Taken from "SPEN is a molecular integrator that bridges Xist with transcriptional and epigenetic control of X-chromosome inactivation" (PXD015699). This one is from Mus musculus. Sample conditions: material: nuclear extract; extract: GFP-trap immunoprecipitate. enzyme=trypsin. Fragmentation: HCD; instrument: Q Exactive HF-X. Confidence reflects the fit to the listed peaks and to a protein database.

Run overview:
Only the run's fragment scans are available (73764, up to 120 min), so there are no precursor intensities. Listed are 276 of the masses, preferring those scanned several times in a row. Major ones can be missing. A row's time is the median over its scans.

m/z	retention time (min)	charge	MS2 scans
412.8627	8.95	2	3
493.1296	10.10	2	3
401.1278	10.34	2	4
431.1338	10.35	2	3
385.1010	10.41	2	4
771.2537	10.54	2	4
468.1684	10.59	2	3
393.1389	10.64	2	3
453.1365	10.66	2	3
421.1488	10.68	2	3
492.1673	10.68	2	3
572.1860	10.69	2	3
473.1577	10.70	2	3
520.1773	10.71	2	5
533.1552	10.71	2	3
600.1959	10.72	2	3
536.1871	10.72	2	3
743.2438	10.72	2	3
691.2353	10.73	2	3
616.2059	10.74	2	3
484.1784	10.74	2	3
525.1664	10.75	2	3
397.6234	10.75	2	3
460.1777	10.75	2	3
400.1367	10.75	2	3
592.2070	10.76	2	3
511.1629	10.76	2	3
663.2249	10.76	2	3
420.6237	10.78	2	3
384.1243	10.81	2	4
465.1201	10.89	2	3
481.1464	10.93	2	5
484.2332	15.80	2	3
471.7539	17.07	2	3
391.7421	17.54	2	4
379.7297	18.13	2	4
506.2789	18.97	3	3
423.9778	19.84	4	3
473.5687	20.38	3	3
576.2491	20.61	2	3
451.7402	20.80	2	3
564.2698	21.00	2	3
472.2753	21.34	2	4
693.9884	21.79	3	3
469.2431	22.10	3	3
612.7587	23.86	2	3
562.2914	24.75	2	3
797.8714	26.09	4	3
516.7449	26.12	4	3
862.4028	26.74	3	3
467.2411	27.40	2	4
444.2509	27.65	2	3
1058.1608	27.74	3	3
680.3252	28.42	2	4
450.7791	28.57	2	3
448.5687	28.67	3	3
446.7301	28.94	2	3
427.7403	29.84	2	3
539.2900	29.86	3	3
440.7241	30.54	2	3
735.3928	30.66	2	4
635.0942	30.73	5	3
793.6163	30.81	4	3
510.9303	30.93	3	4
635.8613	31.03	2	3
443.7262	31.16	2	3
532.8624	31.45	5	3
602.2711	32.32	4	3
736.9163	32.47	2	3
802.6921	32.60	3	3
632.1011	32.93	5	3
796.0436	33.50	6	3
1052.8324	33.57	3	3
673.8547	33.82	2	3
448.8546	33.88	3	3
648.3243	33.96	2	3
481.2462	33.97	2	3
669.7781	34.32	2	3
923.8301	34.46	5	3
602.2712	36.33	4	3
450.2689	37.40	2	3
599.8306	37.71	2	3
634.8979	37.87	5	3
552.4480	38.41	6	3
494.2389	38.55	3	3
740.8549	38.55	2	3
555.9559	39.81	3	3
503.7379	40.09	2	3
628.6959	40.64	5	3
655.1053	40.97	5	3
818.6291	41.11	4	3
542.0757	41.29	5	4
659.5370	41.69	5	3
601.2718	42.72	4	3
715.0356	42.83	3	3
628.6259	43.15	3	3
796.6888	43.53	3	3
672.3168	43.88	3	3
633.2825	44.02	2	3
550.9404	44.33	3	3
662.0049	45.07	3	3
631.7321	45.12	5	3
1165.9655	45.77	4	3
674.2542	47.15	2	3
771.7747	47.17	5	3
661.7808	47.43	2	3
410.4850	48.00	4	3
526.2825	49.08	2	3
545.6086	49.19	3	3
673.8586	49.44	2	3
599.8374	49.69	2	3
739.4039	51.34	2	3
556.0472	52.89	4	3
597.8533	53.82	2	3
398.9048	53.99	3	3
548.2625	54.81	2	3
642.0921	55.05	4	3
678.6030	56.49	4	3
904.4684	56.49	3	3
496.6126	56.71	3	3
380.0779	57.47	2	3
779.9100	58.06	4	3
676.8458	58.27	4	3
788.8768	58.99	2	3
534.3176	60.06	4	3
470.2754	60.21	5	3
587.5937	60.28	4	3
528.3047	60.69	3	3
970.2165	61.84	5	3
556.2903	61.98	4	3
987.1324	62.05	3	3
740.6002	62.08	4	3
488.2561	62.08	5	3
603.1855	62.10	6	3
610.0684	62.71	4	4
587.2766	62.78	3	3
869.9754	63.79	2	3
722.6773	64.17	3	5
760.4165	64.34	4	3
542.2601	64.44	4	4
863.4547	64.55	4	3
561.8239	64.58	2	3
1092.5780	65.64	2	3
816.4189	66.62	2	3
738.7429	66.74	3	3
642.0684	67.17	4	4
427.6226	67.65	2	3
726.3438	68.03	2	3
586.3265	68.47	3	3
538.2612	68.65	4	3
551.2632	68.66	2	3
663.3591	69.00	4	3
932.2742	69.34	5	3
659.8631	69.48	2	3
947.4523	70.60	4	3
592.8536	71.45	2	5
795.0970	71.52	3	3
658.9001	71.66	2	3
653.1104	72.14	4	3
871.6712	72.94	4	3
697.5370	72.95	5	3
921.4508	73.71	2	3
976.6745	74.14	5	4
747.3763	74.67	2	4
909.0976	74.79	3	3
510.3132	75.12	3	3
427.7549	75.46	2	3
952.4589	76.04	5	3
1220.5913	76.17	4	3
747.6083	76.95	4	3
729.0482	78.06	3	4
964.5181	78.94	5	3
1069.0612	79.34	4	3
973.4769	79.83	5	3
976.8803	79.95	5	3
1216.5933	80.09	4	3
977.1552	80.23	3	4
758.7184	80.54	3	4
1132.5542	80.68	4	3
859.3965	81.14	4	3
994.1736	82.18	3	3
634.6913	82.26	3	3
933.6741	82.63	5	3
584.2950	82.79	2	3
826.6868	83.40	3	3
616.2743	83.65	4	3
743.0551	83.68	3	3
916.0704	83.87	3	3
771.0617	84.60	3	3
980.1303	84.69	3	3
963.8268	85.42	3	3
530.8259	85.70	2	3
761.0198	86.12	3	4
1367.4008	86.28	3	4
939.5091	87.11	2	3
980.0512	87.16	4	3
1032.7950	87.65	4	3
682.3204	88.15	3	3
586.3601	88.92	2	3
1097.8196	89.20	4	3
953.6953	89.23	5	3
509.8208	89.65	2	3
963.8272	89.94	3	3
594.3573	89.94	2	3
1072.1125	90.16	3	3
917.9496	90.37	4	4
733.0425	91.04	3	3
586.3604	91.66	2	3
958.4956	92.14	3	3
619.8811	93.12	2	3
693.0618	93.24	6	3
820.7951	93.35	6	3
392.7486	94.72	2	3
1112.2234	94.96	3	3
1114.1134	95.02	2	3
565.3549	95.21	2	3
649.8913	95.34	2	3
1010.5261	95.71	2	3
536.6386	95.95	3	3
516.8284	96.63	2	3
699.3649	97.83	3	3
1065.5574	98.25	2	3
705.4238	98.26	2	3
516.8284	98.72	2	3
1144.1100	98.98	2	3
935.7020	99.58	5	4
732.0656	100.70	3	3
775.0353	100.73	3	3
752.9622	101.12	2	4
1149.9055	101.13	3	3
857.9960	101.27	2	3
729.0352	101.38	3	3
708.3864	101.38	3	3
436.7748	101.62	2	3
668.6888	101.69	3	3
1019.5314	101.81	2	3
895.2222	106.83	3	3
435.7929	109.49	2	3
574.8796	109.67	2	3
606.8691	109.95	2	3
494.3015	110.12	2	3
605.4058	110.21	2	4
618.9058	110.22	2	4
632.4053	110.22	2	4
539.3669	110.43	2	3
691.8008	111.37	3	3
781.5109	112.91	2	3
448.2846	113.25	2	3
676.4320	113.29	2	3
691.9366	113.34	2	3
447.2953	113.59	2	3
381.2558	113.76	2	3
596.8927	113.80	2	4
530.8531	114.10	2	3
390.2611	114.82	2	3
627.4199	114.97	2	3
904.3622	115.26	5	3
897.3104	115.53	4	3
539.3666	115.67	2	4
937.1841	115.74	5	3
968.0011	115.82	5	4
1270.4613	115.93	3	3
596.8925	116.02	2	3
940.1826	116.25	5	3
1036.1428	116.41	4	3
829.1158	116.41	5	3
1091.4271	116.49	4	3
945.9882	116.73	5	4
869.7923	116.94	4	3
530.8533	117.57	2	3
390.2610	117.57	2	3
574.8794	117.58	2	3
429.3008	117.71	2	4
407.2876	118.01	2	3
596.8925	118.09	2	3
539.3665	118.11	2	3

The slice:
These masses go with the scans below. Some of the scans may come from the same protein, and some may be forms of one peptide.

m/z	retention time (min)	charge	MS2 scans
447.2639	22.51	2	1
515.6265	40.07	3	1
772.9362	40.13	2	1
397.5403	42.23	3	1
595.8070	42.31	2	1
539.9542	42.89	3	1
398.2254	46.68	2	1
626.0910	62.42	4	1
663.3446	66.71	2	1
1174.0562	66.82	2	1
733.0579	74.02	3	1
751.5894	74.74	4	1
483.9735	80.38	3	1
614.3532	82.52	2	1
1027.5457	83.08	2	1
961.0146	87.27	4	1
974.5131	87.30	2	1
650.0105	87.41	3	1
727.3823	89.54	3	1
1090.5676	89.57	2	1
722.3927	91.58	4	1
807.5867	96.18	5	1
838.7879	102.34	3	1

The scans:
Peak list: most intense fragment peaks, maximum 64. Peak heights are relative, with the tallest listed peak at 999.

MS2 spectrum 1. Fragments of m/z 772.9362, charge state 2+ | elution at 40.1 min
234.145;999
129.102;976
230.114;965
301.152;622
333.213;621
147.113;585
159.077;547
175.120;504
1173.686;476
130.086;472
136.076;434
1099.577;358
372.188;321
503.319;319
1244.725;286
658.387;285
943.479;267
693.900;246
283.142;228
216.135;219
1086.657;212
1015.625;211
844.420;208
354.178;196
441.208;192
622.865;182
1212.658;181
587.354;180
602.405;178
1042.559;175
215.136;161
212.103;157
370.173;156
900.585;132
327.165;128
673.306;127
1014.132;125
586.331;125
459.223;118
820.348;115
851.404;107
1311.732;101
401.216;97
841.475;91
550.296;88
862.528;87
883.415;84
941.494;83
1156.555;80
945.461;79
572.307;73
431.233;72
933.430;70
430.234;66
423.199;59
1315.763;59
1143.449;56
First choice: SAAAASADKAVVGIVSK
Match confidence: fair, 75%
Peak labels: 147.113 = y1 +K; 234.145 = y2 +S; 333.213 = y3 +V; 503.319 = y5 +GI; 900.585 = y9; 1015.625 = y10 +D; 1086.657 = y11 +A; 1173.686 = y12 +S; 587.354 = y12²⁺; 1244.725 = y13 +A; 622.865 = y13²⁺; 1315.763 = y14 +A; 658.387 = y14²⁺; 693.900 = y15²⁺ +A; 159.077 = b2 +SA; 230.114 = b3 +A; 301.152 = b4 +A; 372.188 = b5 +A; 459.223 = b6 +S; 844.420 = b10; 943.479 = b11 +V; 1042.559 = b12 +V; 1099.577 = b13 +G; 550.296 = b13²⁺; 1212.658 = b14 +I; 1311.732 = b15 +V; 129.102 = y1-H2O; 130.086 = y1-NH3; 216.135 = y2-H2O; 212.103 = b3-H2O; 283.142 = b4-H2O; 354.178 = b5-H2O; 441.208 = b6-H2O

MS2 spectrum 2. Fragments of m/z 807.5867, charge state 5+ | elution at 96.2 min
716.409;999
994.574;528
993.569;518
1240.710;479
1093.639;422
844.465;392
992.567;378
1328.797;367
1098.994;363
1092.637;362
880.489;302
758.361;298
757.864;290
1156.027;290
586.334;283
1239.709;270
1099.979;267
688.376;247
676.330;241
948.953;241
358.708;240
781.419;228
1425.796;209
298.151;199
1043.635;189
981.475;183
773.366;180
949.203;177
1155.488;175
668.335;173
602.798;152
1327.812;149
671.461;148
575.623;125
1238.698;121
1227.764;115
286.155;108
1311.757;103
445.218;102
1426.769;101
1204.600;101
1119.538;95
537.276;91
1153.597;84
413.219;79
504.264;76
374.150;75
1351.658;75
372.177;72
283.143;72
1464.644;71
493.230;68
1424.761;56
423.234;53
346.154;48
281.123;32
First choice: LEEQLDKYEEWADRFEDLPLYFMTFHGQQSIR
Match confidence: good, 90%
From: Twinkle mtDNA helicase (Twnk, Q8CIW5)
Peak labels: 688.376 = y6; 413.219 = y7²⁺ +H; 537.276 = y9²⁺ +TF; 1204.600 = y10 +M; 602.798 = y10²⁺; 1351.658 = y11 +F; 676.330 = y11²⁺; 757.864 = y12²⁺ +Y; 575.623 = y14³⁺ +PL; 372.177 = b3 +LEE; 1098.994 = b17²⁺; 758.361 = y12²⁺+i

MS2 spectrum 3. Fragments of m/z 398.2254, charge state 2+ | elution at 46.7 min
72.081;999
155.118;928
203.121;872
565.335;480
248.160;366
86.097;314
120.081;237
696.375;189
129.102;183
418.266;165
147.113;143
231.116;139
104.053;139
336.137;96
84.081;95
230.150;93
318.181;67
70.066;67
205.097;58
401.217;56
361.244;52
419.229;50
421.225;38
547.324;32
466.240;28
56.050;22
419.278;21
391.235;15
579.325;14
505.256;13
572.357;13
First choice: VMFGLTK
Match confidence: firm, 99%
From: Twinkle mtDNA helicase (Twnk, Q8CIW5)
Peak labels: 147.113 = y1 +K; 248.160 = y2 +T; 361.244 = y3 +L; 418.266 = y4 +G; 565.335 = y5 +F; 696.375 = y6 +M; 231.116 = b2 +VM; 129.102 = y1-H2O; 230.150 = y2-H2O; 547.324 = y5-H2O; 203.121 = a2; 205.097 = int. FG; 318.181 = int. FGL; 336.137 = int. MFG; 419.229 = int. FGLT; 72.081 = imm(V); 84.081 = imm(K-NH3); 86.097 = imm(L/I); 104.053 = imm(M); 120.081 = imm(F)

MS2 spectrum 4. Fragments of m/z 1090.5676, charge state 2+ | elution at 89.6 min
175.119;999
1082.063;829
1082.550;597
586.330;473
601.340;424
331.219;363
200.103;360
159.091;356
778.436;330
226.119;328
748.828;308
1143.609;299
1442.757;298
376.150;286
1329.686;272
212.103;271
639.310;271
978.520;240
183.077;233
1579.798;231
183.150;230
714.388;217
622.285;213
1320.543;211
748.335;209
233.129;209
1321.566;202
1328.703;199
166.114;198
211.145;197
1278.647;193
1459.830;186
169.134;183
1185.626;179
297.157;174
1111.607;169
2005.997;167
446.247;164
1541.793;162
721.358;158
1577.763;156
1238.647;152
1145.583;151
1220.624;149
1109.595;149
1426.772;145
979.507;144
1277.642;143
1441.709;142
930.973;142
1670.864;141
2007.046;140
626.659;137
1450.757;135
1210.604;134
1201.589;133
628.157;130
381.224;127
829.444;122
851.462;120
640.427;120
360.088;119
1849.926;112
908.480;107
First choice: [Gln->pyro-Glu]-QLREEVLGELSNVEQAAGVR
Match confidence: firm, 99%
From: Twinkle mtDNA helicase (Twnk, Q8CIW5)
Peak labels: 175.119 = y1 +R; 601.340 = y6; 829.444 = y8 +VE; 1143.609 = y11 +LSN; 1329.686 = y13 +GE; 1442.757 = y14 +L; 1670.864 = y16 +EV; 978.520 = y18²⁺ +RE; 381.224 = b3 +[Gln->pyro-Glu]-QLR; 639.310 = b5 +EE; 851.462 = b7 +VL; 908.480 = b8 +G; 1450.757 = b13; 1579.798 = b14 +E; 1849.926 = b17 +QAA; 2005.997 = b19 +GV; 622.285 = b5-NH3; 721.358 = b6-NH3; 1220.624 = b11-NH3; 1082.063 = parent-NH3²⁺; 200.103 = int. AAG

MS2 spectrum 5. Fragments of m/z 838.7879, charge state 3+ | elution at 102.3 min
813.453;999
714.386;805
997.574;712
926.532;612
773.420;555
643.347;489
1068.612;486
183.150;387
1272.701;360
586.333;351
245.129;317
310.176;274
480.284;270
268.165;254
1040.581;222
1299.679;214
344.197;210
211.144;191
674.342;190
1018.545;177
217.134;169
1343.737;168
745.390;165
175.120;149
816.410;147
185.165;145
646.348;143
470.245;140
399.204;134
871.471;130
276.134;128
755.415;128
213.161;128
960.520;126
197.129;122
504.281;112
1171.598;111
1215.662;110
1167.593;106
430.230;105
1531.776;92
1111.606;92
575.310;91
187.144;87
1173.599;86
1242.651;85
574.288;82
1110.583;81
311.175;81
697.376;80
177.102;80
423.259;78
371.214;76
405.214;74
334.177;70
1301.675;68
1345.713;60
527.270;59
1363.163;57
First choice: AKETPFVPIGMAGFAAIVAYGLYK
Match confidence: firm, 99%
From: HIG1 domain family member 1A, mitochondrial (Higd1a, Q9JLR9)
Peak labels: 310.176 = y2 +YK; 423.259 = y3 +L; 480.284 = y4 +G; 643.347 = y5 +Y; 714.386 = y6 +A; 813.453 = y7 +V; 926.532 = y8 +I; 997.574 = y9 +A; 1068.612 = y10 +A; 1215.662 = y11 +F; 1272.701 = y12 +G; 1343.737 = y13 +A; 871.471 = y17²⁺; 430.230 = b4; 674.342 = b6 +PF; 773.420 = b7 +V; 1040.581 = b10 +PIG; 1242.651 = b12 +MA; 1299.679 = b13 +G; 311.175 = b3-H2O; 755.415 = b7-H2O; 183.150 = int. PI-CO; 185.165 = int. IV-CO; 197.129 = int. VP; 211.144 = int. PI; 213.161 = int. IV; 217.134 = int. PF-CO; 245.129 = int. PF; 268.165 = int. PIG; 276.134 = int. AGF; 334.177 = int. VAY; 344.197 = int. PFV; 399.204 = int. PIGM; 405.214 = int. AYGL; 470.245 = int. PIGMA

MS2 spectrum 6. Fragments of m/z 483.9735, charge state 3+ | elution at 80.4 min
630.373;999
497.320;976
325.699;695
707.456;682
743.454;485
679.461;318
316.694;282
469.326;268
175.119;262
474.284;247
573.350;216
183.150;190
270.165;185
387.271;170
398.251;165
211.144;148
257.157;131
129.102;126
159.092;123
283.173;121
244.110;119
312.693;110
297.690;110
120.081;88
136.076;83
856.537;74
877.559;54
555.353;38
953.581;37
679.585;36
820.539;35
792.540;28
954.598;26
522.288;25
First choice: RLAGVPLIGWVLR
Match confidence: firm, 99%
From: N-acylneuraminate cytidylyltransferase (Cmas, Q99KK2)
Peak labels: 175.119 = y1 +R; 387.271 = y3 +VL; 573.350 = y4 +W; 630.373 = y5 +G; 743.454 = y6 +I; 856.537 = y7 +L; 398.251 = b4; 497.320 = b5 +V; 297.690 = b6²⁺ +P; 707.456 = b7 +L; 820.539 = b8 +I; 877.559 = b9 +G; 469.326 = a5; 679.461 = a7; 792.540 = a8; 183.150 = int. PL-CO; 211.144 = int. PL; 244.110 = int. GW; 159.092 = imm(W)

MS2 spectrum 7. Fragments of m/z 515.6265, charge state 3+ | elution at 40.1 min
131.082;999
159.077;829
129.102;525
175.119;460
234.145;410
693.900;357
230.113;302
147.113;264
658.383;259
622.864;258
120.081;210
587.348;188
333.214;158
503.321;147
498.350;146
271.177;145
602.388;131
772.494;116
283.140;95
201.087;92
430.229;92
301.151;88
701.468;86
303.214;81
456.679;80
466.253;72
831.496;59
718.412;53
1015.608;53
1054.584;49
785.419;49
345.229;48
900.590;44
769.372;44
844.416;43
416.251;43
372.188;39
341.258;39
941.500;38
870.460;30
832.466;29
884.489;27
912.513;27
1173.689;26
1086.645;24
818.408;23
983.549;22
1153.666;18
First choice: SAAAASADKAVVGIVSK
Match confidence: fair, 75%
Peak labels: 147.113 = y1 +K; 234.145 = y2 +S; 333.214 = y3 +V; 503.321 = y5 +GI; 602.388 = y6 +V; 772.494 = y8 +AV; 900.590 = y9 +K; 1015.608 = y10 +D; 1086.645 = y11 +A; 1173.689 = y12 +S; 587.348 = y12²⁺; 622.864 = y13²⁺ +A; 658.383 = y14²⁺ +A; 693.900 = y15²⁺ +A; 159.077 = b2 +SA; 230.113 = b3 +A; 301.151 = b4 +A; 372.188 = b5 +A; 844.416 = b10; 129.102 = y1-H2O; 283.140 = b4-H2O; 131.082 = a2

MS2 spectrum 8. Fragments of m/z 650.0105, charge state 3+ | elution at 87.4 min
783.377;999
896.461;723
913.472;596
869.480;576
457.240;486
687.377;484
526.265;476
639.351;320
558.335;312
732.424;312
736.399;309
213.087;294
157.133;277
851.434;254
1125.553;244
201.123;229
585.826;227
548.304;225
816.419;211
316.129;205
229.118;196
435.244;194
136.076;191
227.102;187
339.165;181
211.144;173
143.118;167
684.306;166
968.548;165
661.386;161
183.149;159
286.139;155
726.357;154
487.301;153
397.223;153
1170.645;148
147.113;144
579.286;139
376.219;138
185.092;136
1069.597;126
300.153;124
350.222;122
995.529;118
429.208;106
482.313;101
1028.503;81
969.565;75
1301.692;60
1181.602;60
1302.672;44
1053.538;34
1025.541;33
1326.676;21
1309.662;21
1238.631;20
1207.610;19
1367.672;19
First choice: AIPLWELPDPEEAQLAR
Match confidence: firm, 99%
From: Twinkle mtDNA helicase (Twnk, Q8CIW5)
Peak labels: 487.301 = y4; 558.335 = y5 +A; 687.377 = y6 +E; 816.419 = y7 +E; 913.472 = y8 +P; 457.240 = y8²⁺; 1028.503 = y9 +D; 1125.553 = y10 +P; 1238.631 = y11 +L; 1367.672 = y12 +E; 157.133 = a2; 397.223 = int. PLW; 526.265 = int. PLWE; 639.351 = int. PLWEL; 736.399 = int. PLWELP
Likely interfering peptide: VIHDNFGIVEGLMTTVHAITATQK, charge 4, m/z 649.60; its peaks: 147.113 = y1; 376.219 = y3; 548.304 = y5; 579.286 = b5; 661.386 = y6; 726.357 = b6; 732.424 = y7; 783.377 = b7; 869.480 = y8; 896.461 = b8; 968.548 = y9; 995.529 = b9; 1069.597 = y10; 1170.645 = y11; 1301.692 = y12

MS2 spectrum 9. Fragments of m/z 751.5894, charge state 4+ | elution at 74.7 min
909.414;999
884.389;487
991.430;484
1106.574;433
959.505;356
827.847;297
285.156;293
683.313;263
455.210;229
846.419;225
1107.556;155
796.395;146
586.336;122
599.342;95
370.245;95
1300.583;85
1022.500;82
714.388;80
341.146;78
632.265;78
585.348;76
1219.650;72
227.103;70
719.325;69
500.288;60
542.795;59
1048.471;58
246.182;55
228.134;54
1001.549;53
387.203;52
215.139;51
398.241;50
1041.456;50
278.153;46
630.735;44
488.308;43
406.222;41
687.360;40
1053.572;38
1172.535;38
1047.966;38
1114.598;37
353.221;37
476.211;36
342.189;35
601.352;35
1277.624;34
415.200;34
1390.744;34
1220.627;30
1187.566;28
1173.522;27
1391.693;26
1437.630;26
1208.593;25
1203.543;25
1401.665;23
First choice: no peptide assigned

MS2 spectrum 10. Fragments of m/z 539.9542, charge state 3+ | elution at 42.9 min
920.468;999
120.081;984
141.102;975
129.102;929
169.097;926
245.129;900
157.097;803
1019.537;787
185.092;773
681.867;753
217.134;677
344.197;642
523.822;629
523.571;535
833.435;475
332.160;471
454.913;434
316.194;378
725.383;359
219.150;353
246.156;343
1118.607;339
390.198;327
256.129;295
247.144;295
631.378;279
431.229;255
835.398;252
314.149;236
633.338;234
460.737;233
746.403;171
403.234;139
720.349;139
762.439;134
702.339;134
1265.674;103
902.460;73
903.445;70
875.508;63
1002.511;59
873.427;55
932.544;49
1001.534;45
First choice: APSPFVVSSDIKNEK
Match confidence: firm, 99%
From: Twinkle mtDNA helicase (Twnk, Q8CIW5)
Peak labels: 390.198 = y3 +NEK; 631.378 = y5 +IK; 316.194 = y5²⁺; 746.403 = y6 +D; 833.435 = y7 +S; 920.468 = y8 +S; 460.737 = y8²⁺; 1019.537 = y9 +V; 1118.607 = y10 +V; 1265.674 = y11 +F; 633.338 = y11²⁺; 681.867 = y12²⁺ +P; 454.913 = y12³⁺; 725.383 = y13²⁺ +S; 169.097 = b2 +AP; 256.129 = b3 +S; 129.102 = y1-H2O; 902.460 = y8-H2O; 903.445 = y8-NH3; 1001.534 = y9-H2O; 1002.511 = y9-NH3; 141.102 = a2; 157.097 = int. PS-CO; 185.092 = int. PS; 217.134 = int. PF-CO; 219.150 = int. FV-CO; 245.129 = int. PF; 247.144 = int. FV; 314.149 = int. SPF-H2O; 332.160 = int. SPF; 344.197 = int. PFV; 431.229 = int. SPFV; 120.081 = imm(F)

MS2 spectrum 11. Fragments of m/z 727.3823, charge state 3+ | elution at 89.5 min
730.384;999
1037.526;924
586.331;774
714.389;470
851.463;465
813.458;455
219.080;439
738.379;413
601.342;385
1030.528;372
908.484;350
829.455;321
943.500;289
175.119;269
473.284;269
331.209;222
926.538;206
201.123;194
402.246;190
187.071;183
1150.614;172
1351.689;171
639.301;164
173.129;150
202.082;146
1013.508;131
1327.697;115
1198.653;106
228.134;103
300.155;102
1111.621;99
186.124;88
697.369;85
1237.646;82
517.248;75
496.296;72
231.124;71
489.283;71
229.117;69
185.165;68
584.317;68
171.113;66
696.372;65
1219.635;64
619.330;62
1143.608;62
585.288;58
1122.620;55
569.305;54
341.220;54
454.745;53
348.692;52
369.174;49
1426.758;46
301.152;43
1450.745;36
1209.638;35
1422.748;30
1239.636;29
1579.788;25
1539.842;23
The same neutral mass as scan 4, at another charge and at about the same time. Recurring here: that scan's b7, b8, b13, b14, y1, y6, y8 and y11.
First choice: [Gln->pyro-Glu]-QLREEVLGELSNVEQAAGVR
Match confidence: firm, 99%
From: Twinkle mtDNA helicase (Twnk, Q8CIW5)
Peak labels: 175.119 = y1 +R; 331.209 = y3 +GV; 402.246 = y4 +A; 473.284 = y5 +A; 601.342 = y6 +Q; 730.384 = y7 +E; 829.455 = y8 +V; 943.500 = y9 +N; 1030.528 = y10 +S; 1143.608 = y11 +L; 738.379 = b6; 851.463 = b7 +L; 908.484 = b8 +G; 454.745 = b8²⁺; 1037.526 = b9 +E; 1150.614 = b10 +L; 1237.646 = b11 +S; 619.330 = b11²⁺; 1351.689 = b12 +N; 1450.745 = b13 +V; 1579.788 = b14 +E; 584.317 = y6-NH3; 1013.508 = y10-NH3; 1219.635 = b11-H2O; 1122.620 = a10; 171.113 = int. LG; 173.129 = int. LS-CO; 187.071 = int. GE; 201.123 = int. LS; 202.082 = int. SN; 228.134 = int. AGV; 229.117 = int. EV; 300.155 = int. LGE; 301.152 = int. SNV

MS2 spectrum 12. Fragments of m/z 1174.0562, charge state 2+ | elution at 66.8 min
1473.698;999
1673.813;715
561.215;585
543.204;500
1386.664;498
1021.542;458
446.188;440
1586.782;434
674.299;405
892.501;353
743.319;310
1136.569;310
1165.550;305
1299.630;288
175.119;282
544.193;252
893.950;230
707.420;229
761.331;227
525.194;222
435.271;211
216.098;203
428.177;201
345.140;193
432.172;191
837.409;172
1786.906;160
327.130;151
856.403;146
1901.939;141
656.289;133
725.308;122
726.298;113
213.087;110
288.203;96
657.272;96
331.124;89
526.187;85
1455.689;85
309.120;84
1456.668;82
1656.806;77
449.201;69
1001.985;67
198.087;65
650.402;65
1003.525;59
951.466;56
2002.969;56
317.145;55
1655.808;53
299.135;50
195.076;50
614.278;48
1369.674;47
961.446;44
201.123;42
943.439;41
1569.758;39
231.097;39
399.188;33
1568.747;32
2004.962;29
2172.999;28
First choice: [Acetyl]-STNTDLSLSSYDEGQGSKFIR
Match confidence: firm, 99%
From: HIG1 domain family member 1A, mitochondrial (Higd1a, Q9JLR9)
Peak labels: 175.119 = y1 +R; 288.203 = y2 +I; 435.271 = y3 +F; 650.402 = y5 +SK; 707.420 = y6 +G; 892.501 = y8 +GQ; 1021.542 = y9 +E; 1136.569 = y10 +D; 1299.630 = y11 +Y; 1386.664 = y12 +S; 1473.698 = y13 +S; 1586.782 = y14 +L; 1673.813 = y15 +S; 837.409 = y15²⁺; 1786.906 = y16 +L; 893.950 = y16²⁺; 1901.939 = y17 +D; 951.466 = y17²⁺; 2002.969 = y18 +T; 1001.985 = y18²⁺; 231.097 = b2 +[Acetyl]-ST; 345.140 = b3 +N; 446.188 = b4 +T; 561.215 = b5 +D; 674.299 = b6 +L; 761.331 = b7 +S; 961.446 = b9 +LS; 2172.999 = b20; 1003.525 = y9-H2O; 1455.689 = y13-H2O; 1456.668 = y13-NH3; 1569.758 = y14-NH3; 1655.808 = y15-H2O; 213.087 = b2-H2O; 327.130 = b3-H2O; 428.177 = b4-H2O; 543.204 = b5-H2O; 544.193 = b5-NH3; 656.289 = b6-H2O; 657.272 = b6-NH3; 743.319 = b7-H2O; 856.403 = b8-H2O; 943.439 = b9-H2O; 317.145 = a3; 1165.550 = parent-NH3²⁺; 198.087 = int. TN-H2O; 201.123 = int. LS; 216.098 = int. TN; 331.124 = int. NTD; 432.172 = int. TNTD; 1656.806 = y15-H2O+i

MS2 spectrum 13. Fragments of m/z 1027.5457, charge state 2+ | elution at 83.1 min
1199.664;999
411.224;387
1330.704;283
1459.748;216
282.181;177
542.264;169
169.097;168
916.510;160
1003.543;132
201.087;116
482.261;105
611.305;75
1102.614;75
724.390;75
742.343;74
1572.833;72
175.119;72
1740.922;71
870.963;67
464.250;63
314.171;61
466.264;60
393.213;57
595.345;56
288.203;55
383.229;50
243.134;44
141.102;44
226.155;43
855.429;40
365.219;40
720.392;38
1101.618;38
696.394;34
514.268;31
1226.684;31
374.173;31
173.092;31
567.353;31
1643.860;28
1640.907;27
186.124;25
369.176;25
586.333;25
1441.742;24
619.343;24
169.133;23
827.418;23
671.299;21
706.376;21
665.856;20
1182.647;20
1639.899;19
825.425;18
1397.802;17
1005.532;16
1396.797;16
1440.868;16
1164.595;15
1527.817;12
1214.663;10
First choice: EALPALEMPVSPVTTTEIR
Match confidence: firm, 99%
From: Twinkle mtDNA helicase (Twnk, Q8CIW5)
Peak labels: 175.119 = y1 +R; 288.203 = y2 +I; 619.343 = y5 +TTE; 720.392 = y6 +T; 916.510 = y8 +PV; 1003.543 = y9 +S; 1102.614 = y10 +V; 1199.664 = y11 +P; 1330.704 = y12 +M; 665.856 = y12²⁺; 1459.748 = y13 +E; 1572.833 = y14 +L; 1643.860 = y15 +A; 1740.922 = y16 +P; 870.963 = y16²⁺; 201.087 = b2 +EA; 314.171 = b3 +L; 411.224 = b4 +P; 482.261 = b5 +A; 595.345 = b6 +L; 724.390 = b7 +E; 855.429 = b8 +M; 1182.647 = y11-NH3; 1441.742 = y13-H2O; 393.213 = b4-H2O; 464.250 = b5-H2O; 706.376 = b7-H2O; 173.092 = a2; 383.229 = a4; 567.353 = a6; 696.394 = a7; 141.102 = int. PA-CO; 169.097 = int. PA; 243.134 = int. LE; 282.181 = int. ALP; 374.173 = int. LEM; 542.264 = int. PALEM

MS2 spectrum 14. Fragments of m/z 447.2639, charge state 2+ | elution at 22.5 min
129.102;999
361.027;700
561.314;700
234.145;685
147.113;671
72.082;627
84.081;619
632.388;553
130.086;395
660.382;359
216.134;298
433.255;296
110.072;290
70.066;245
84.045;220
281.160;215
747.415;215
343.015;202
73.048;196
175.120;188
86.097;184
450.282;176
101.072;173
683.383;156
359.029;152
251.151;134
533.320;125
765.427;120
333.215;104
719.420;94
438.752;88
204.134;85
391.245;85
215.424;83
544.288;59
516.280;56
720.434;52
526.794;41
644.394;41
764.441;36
First choice: RYLQVSK
Match confidence: good, 90%
From: Twinkle mtDNA helicase (Twnk, Q8CIW5)
Peak labels: 147.113 = y1 +K; 234.145 = y2 +S; 333.215 = y3 +V; 433.255 = b3 +RYL; 561.314 = b4 +Q; 281.160 = b4²⁺; 660.382 = b5 +V; 747.415 = b6 +S; 129.102 = y1-H2O; 130.086 = y1-NH3; 216.134 = y2-H2O; 544.288 = b4-NH3; 533.320 = a4; 632.388 = a5; 719.420 = a6; 438.752 = parent-NH3²⁺; 72.082 = imm(V); 84.045 = imm(Q-NH3); 84.081 = imm(K-NH3); 86.097 = imm(L/I); 101.072 = imm(Q)

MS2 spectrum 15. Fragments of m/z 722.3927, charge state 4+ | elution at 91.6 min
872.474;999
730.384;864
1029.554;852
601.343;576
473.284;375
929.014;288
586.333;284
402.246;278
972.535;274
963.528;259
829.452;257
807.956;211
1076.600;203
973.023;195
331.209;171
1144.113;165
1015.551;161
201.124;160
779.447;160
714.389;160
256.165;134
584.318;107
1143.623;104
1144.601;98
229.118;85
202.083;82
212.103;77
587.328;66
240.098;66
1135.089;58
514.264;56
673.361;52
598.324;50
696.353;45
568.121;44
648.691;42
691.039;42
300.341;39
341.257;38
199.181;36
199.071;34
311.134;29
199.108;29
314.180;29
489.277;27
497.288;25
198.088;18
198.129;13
Compared with scan 11, the neutral mass is about 706.42 Da heavier. Recurring here: scan 11's y3, y4, y5, y6, y7, y8 and y11. Shifted by that mass, divided by the ion's charge: scan 11's b8²⁺ to 807.956 (b14²⁺ here), b11²⁺ to 972.535 (b17²⁺ here).
First choice: SIVSFRQLREEVLGELSNVEQAAGVR
Match confidence: firm, 99%
From: Twinkle mtDNA helicase (Twnk, Q8CIW5)
Peak labels: 331.209 = y3 +GVR; 402.246 = y4 +A; 473.284 = y5 +A; 601.343 = y6 +Q; 730.384 = y7 +E; 829.452 = y8 +V; 1143.623 = y11 +LSN; 201.124 = b2 +SI; 673.361 = b11²⁺; 779.447 = b13²⁺ +VL; 807.956 = b14²⁺ +G; 872.474 = b15²⁺ +E; 929.014 = b16²⁺ +L; 972.535 = b17²⁺ +S; 648.691 = b17³⁺; 1029.554 = b18²⁺ +N; 314.180 = y3-NH3; 584.318 = y6-NH3; 714.389 = b12-NH3²⁺; 963.528 = b17-H2O²⁺; 1135.089 = b20-NH3²⁺; 202.083 = int. SN; 229.118 = int. EV; 514.264 = int. REEV

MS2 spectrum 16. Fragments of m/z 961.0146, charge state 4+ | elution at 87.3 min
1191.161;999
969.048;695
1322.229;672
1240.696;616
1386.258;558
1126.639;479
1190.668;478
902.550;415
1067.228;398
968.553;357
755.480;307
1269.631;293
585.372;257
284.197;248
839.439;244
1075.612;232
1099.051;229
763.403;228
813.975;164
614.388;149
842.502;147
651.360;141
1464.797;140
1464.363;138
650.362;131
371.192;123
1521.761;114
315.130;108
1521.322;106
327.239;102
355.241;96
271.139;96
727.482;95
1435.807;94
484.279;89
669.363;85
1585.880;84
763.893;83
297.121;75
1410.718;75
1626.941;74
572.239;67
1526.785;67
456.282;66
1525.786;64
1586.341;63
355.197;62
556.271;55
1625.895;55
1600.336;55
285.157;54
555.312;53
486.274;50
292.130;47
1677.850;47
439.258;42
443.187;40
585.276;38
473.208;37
First choice: LLGAEGQENGVQYVETTIPRPGVYHN[Deamidated]LFGLPLISR via the M+2 peak
Match confidence: fair, 80%
Other contenders: LLGAEGQENGVQYVETTIPRPGVYHNLFGLPLISR via the M+3 peak - speculative, 5%
The 1 Da shift has two readings: isotope or deamidation.
From: Twinkle mtDNA helicase (Twnk, Q8CIW5)
Peak labels, assuming the first: 585.372 = y5; 755.480 = y7 +GL; 902.550 = y8 +F; 969.048 = y17²⁺; 1126.639 = y20²⁺ +TTI; 1191.161 = y21²⁺ +E; 1240.696 = y22²⁺ +V; 1322.229 = y23²⁺ +Y; 1386.258 = y24²⁺ +Q; 1435.807 = y25²⁺ +V; 1521.322 = y27²⁺ +NG; 284.197 = b3 +LLG; 355.241 = b4 +A; 484.279 = b5 +E; 669.363 = b7 +GQ; 327.239 = a4; 456.282 = a5; 271.139 = int. NGV; 285.157 = int. GVQ; 292.130 = int. QY; 297.121 = int. EGQ-H2O; 315.130 = int. EGQ; 371.192 = int. LGAE

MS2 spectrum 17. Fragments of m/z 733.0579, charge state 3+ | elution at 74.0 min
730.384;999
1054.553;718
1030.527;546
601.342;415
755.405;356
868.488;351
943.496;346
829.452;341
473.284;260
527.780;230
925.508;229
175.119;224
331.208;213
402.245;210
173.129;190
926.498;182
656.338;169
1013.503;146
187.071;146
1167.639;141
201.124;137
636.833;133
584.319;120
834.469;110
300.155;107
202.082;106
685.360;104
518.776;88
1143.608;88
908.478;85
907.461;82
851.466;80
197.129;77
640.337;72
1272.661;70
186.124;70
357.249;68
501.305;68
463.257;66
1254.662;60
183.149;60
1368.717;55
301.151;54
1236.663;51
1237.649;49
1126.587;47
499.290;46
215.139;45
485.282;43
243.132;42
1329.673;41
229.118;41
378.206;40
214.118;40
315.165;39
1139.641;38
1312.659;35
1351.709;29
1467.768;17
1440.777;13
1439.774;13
Against scan 11, this peptide measures about 17.03 Da heavier. Shared peaks include scan 11's y4, y5, y6, y7, y8, y9, y10 and y11. Shifted by that mass, divided by the ion's charge: that scan's b6 to 755.405, b7 to 868.488, b8 to 925.508, b8²⁺ to 463.257, b9 to 1054.553.
First choice: QLREEVLGELSNVEQAAGVR
Match confidence: firm, 99%
From: Twinkle mtDNA helicase (Twnk, Q8CIW5)
Peak labels: 175.119 = y1 +R; 331.208 = y3 +GV; 402.245 = y4 +A; 473.284 = y5 +A; 601.342 = y6 +Q; 730.384 = y7 +E; 829.452 = y8 +V; 943.496 = y9 +N; 1030.527 = y10 +S; 1143.608 = y11 +L; 1272.661 = y12 +E; 636.833 = y12²⁺; 1329.673 = y13 +G; 656.338 = b5; 755.405 = b6 +V; 378.206 = b6²⁺; 868.488 = b7 +L; 925.508 = b8 +G; 463.257 = b8²⁺; 1054.553 = b9 +E; 527.780 = b9²⁺; 1167.639 = b10 +L; 584.319 = b10²⁺; 1254.662 = b11 +S; 1368.717 = b12 +N; 1467.768 = b13 +V; 1013.503 = y10-NH3; 1126.587 = y11-NH3; 1312.659 = y13-NH3; 851.466 = b7-NH3; 908.478 = b8-NH3; 518.776 = b9-H2O²⁺; 1236.663 = b11-H2O; 1237.649 = b11-NH3; 1139.641 = a10; 173.129 = int. LS-CO; 186.124 = int. NV-CO; 187.071 = int. GE; 201.124 = int. LS; 202.082 = int. SN; 214.118 = int. NV; 215.139 = int. EL-CO; 229.118 = int. EV; 243.132 = int. EL; 300.155 = int. LGE; 301.151 = int. SNV; 315.165 = int. LSN

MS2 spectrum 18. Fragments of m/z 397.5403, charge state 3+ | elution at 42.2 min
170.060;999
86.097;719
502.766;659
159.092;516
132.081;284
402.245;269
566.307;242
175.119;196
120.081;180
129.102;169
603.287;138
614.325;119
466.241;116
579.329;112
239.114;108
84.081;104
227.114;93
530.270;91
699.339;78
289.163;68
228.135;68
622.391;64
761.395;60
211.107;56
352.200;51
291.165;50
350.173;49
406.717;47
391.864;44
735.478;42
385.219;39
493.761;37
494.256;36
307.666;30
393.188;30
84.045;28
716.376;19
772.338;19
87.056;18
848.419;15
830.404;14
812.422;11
First choice: WSRFPDLNR
Match confidence: firm, 99%
From: Twinkle mtDNA helicase (Twnk, Q8CIW5)
Peak labels: 175.119 = y1 +R; 289.163 = y2 +N; 402.245 = y3 +L; 614.325 = y5 +PD; 307.666 = y5²⁺; 761.395 = y6 +F; 502.766 = y8²⁺ +SR; 385.219 = y3-NH3; 493.761 = y8-H2O²⁺; 494.256 = y8-NH3²⁺; 772.338 = b6-NH3; 391.864 = parent-NH3³⁺; 228.135 = int. LN; 86.097 = imm(L/I); 87.056 = imm(N); 120.081 = imm(F); 159.092 = imm(W)

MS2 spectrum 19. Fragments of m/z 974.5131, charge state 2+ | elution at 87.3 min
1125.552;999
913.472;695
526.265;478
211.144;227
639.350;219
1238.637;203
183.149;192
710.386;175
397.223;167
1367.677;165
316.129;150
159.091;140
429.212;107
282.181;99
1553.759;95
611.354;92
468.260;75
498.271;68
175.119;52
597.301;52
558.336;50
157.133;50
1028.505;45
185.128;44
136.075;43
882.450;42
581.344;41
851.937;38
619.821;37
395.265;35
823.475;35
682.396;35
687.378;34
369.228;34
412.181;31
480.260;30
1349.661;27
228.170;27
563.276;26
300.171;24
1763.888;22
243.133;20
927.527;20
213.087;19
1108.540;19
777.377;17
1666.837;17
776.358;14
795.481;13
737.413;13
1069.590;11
Same neutral mass as scan 8, at another charge and at about the same time. Shared peaks include that scan's y5, y6, y8, y9, y10, y11 and y12.
First choice: AIPLWELPDPEEAQLAR
Match confidence: firm, 99%
From: Twinkle mtDNA helicase (Twnk, Q8CIW5)
Peak labels: 175.119 = y1 +R; 558.336 = y5; 687.378 = y6 +E; 913.472 = y8 +PE; 1028.505 = y9 +D; 1125.552 = y10 +P; 563.276 = y10²⁺; 1238.637 = y11 +L; 619.821 = y11²⁺; 1367.677 = y12 +E; 1553.759 = y13 +W; 777.377 = y13²⁺; 1666.837 = y14 +L; 1763.888 = y15 +P; 882.450 = y15²⁺; 185.128 = b2 +AI; 282.181 = b3 +P; 395.265 = b4 +L; 581.344 = b5 +W; 710.386 = b6 +E; 823.475 = b7 +L; 1349.661 = y12-H2O; 157.133 = a2; 682.396 = a6; 183.149 = int. IP-CO; 211.144 = int. IP; 213.087 = int. PD; 243.133 = int. EL; 300.171 = int. LW; 316.129 = int. WE; 397.223 = int. PLW; 429.212 = int. LWE; 526.265 = int. PLWE; 639.350 = int. PLWEL; 159.091 = imm(W)

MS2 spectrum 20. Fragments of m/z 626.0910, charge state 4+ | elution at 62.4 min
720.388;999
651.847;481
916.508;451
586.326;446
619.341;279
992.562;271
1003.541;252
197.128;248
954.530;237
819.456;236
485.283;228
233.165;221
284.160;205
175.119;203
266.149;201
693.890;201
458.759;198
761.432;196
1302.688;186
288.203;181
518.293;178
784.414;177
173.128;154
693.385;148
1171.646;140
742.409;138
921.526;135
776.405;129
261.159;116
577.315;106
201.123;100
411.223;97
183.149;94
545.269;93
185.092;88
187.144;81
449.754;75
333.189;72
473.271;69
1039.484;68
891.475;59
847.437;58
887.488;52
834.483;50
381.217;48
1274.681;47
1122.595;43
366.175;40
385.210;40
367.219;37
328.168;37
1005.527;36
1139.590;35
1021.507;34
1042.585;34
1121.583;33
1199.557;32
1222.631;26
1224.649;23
Compared with scan 13, the neutral mass is about 447.26 Da heavier. Recurring here: scan 13's y1, y2, y5, y6, y8 and y9. Shifted by that mass: scan 13's b3 to 761.432 (b6 here), b7 to 1171.646 (b10 here), b8 to 1302.688 (b11 here).
First choice: YRKEALPALEMPVSPVTTTEIR
Match confidence: firm, 99%
From: Twinkle mtDNA helicase (Twnk, Q8CIW5)
Peak labels: 175.119 = y1 +R; 288.203 = y2 +I; 518.293 = y4 +TE; 619.341 = y5 +T; 720.388 = y6 +T; 819.456 = y7 +V; 916.508 = y8 +P; 458.759 = y8²⁺; 1003.541 = y9 +S; 761.432 = b6; 381.217 = b6²⁺; 1171.646 = b10; 586.326 = b10²⁺; 1302.688 = b11 +M; 651.847 = b11²⁺; 891.475 = b16²⁺; 449.754 = y8-H2O²⁺; 784.414 = b14-H2O²⁺; 173.128 = int. VT-CO; 185.092 = int. SP; 197.128 = int. PV; 201.123 = int. VT; 266.149 = int. PVS-H2O; 284.160 = int. PVS; 328.168 = int. MPV; 385.210 = int. SPVT; 411.223 = int. EALP; 485.283 = int. RKEA

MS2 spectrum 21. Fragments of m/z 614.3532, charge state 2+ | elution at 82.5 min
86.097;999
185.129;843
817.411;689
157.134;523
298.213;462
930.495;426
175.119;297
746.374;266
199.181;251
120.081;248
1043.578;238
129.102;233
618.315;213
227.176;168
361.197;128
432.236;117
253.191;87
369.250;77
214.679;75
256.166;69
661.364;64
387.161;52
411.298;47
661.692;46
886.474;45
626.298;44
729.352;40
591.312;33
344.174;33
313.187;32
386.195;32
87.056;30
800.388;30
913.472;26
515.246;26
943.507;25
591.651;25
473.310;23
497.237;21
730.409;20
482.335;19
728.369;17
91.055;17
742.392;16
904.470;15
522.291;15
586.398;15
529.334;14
First choice: ALLLAQWAWR
Match confidence: firm, 99%
From: Transducin beta-like protein 3 (Tbl3, Q8C4J7)
Peak labels: 175.119 = y1 +R; 361.197 = y2 +W; 432.236 = y3 +A; 618.315 = y4 +W; 746.374 = y5 +Q; 817.411 = y6 +A; 930.495 = y7 +L; 1043.578 = y8 +L; 522.291 = y8²⁺; 185.129 = b2 +AL; 298.213 = b3 +L; 411.298 = b4 +L; 482.335 = b5 +A; 344.174 = y2-NH3; 729.352 = y5-NH3; 800.388 = y6-NH3; 913.472 = y7-NH3; 157.134 = a2; 199.181 = int. LL-CO; 227.176 = int. LL; 313.187 = int. LAQ; 86.097 = imm(L/I)

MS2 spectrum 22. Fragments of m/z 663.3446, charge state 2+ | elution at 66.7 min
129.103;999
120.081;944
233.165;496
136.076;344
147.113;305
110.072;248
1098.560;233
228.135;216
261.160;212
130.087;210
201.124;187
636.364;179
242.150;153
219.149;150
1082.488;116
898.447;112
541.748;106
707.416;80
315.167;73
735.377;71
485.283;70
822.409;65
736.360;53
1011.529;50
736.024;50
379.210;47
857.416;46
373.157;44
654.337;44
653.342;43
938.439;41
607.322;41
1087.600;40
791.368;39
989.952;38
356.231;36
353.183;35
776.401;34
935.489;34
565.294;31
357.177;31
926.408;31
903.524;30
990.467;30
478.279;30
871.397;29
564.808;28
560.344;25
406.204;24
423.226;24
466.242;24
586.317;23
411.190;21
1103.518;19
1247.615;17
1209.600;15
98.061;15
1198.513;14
First choice: VQSLYQEVFGR
Match confidence: firm, 99%
From: Endoplasmic reticulum membrane sensor NFE2L1 (Nfe2l1, Q61985)
Peak labels: 379.210 = y3 +FGR; 478.279 = y4 +V; 607.322 = y5 +E; 735.377 = y6 +Q; 898.447 = y7 +Y; 1011.529 = y8 +L; 1098.560 = y9 +S; 228.135 = b2 +VQ; 315.167 = b3 +S; 1209.600 = y10-NH3; 654.337 = parent-H2O²⁺; 357.177 = int. QEV; 120.081 = imm(F); 136.076 = imm(Y)

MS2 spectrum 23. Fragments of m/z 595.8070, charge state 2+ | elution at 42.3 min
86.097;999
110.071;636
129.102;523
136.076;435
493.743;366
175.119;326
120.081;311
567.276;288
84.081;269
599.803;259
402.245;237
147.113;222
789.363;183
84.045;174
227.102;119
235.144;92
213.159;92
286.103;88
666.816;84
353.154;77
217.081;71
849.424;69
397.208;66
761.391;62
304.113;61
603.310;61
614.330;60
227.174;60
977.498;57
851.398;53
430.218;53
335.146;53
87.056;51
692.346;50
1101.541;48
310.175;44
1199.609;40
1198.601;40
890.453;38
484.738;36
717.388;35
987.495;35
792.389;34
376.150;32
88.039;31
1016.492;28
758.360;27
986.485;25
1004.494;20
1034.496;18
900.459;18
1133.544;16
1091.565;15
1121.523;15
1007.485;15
Same neutral mass as scan 18, in a different charge state and at about the same time. Recurring here: scan 18's y1, y3, y5 and y6.
First choice: WSRFPDLNR
Match confidence: good, 95%
From: Twinkle mtDNA helicase (Twnk, Q8CIW5)
Peak labels: 175.119 = y1 +R; 402.245 = y3 +LN; 614.330 = y5 +PD; 761.391 = y6 +F; 430.218 = b3 +WSR; 789.363 = b6 +FPD; 1016.492 = b8 +LN; 900.459 = y7-NH3; 987.495 = y8-NH3; 86.097 = imm(L/I); 87.056 = imm(N); 88.039 = imm(D); 120.081 = imm(F)
Likely interfering peptide: HGGTPARPPDFPESSEIPPGHIYHSYK, charge 5, m/z 595.49; its peaks: 147.113 = y1; 310.175 = y2; 353.154 = b4; 397.208 = y3; 1004.494 = y8; 1101.541 = y9; 1133.544 = b11; 1198.601 = y10

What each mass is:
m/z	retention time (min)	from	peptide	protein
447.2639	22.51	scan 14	RYLQVSK	Twnk
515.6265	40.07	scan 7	SAAAASADKAVVGIVSK (uncertain)	-
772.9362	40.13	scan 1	SAAAASADKAVVGIVSK (uncertain)	-
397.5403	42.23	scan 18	WSRFPDLNR	Twnk
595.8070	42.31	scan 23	WSRFPDLNR	Twnk
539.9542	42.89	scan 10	APSPFVVSSDIKNEK	Twnk
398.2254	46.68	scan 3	VMFGLTK	Twnk
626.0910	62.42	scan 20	YRKEALPALEMPVSPVTTTEIR	Twnk
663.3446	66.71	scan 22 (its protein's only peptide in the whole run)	VQSLYQEVFGR	Nfe2l1 (rests on one peptide)
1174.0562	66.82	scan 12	[Acetyl]-STNTDLSLSSYDEGQGSKFIR	Higd1a
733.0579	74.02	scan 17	QLREEVLGELSNVEQAAGVR	Twnk
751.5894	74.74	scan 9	unassigned	-
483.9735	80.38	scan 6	RLAGVPLIGWVLR	Cmas
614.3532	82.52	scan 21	ALLLAQWAWR	Tbl3
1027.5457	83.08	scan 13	EALPALEMPVSPVTTTEIR	Twnk
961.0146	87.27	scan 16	LLGAEGQENGVQYVETTIPRPGVYHN[Deamidated]LFGLPLISR via the M+2 peak (uncertain)	Twnk
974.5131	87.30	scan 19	AIPLWELPDPEEAQLAR	Twnk
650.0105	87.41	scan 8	AIPLWELPDPEEAQLAR	Twnk
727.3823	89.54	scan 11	[Gln->pyro-Glu]-QLREEVLGELSNVEQAAGVR	Twnk
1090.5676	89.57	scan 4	[Gln->pyro-Glu]-QLREEVLGELSNVEQAAGVR	Twnk
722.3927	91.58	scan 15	SIVSFRQLREEVLGELSNVEQAAGVR	Twnk
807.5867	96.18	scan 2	LEEQLDKYEEWADRFEDLPLYFMTFHGQQSIR	Twnk
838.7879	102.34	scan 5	AKETPFVPIGMAGFAAIVAYGLYK	Higd1a

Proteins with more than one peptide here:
- Scans 2, 3, 4, 8, 10, 11, 13, 14, 15, 16, 17, 18, 19, 20 and 23: 11 peptides of Twinkle mtDNA helicase (Twnk, Q8CIW5). These scans cover residues 40-61, 80-94, 162-185, 222-256, 367-401, 465-496 and 602-608 of its 685 residues.
- Scans 5 and 12: 2 peptides of HIG1 domain family member 1A, mitochondrial (Higd1a, Q9JLR9). These scans cover residues 2-22 and 24-47 of its 95 residues.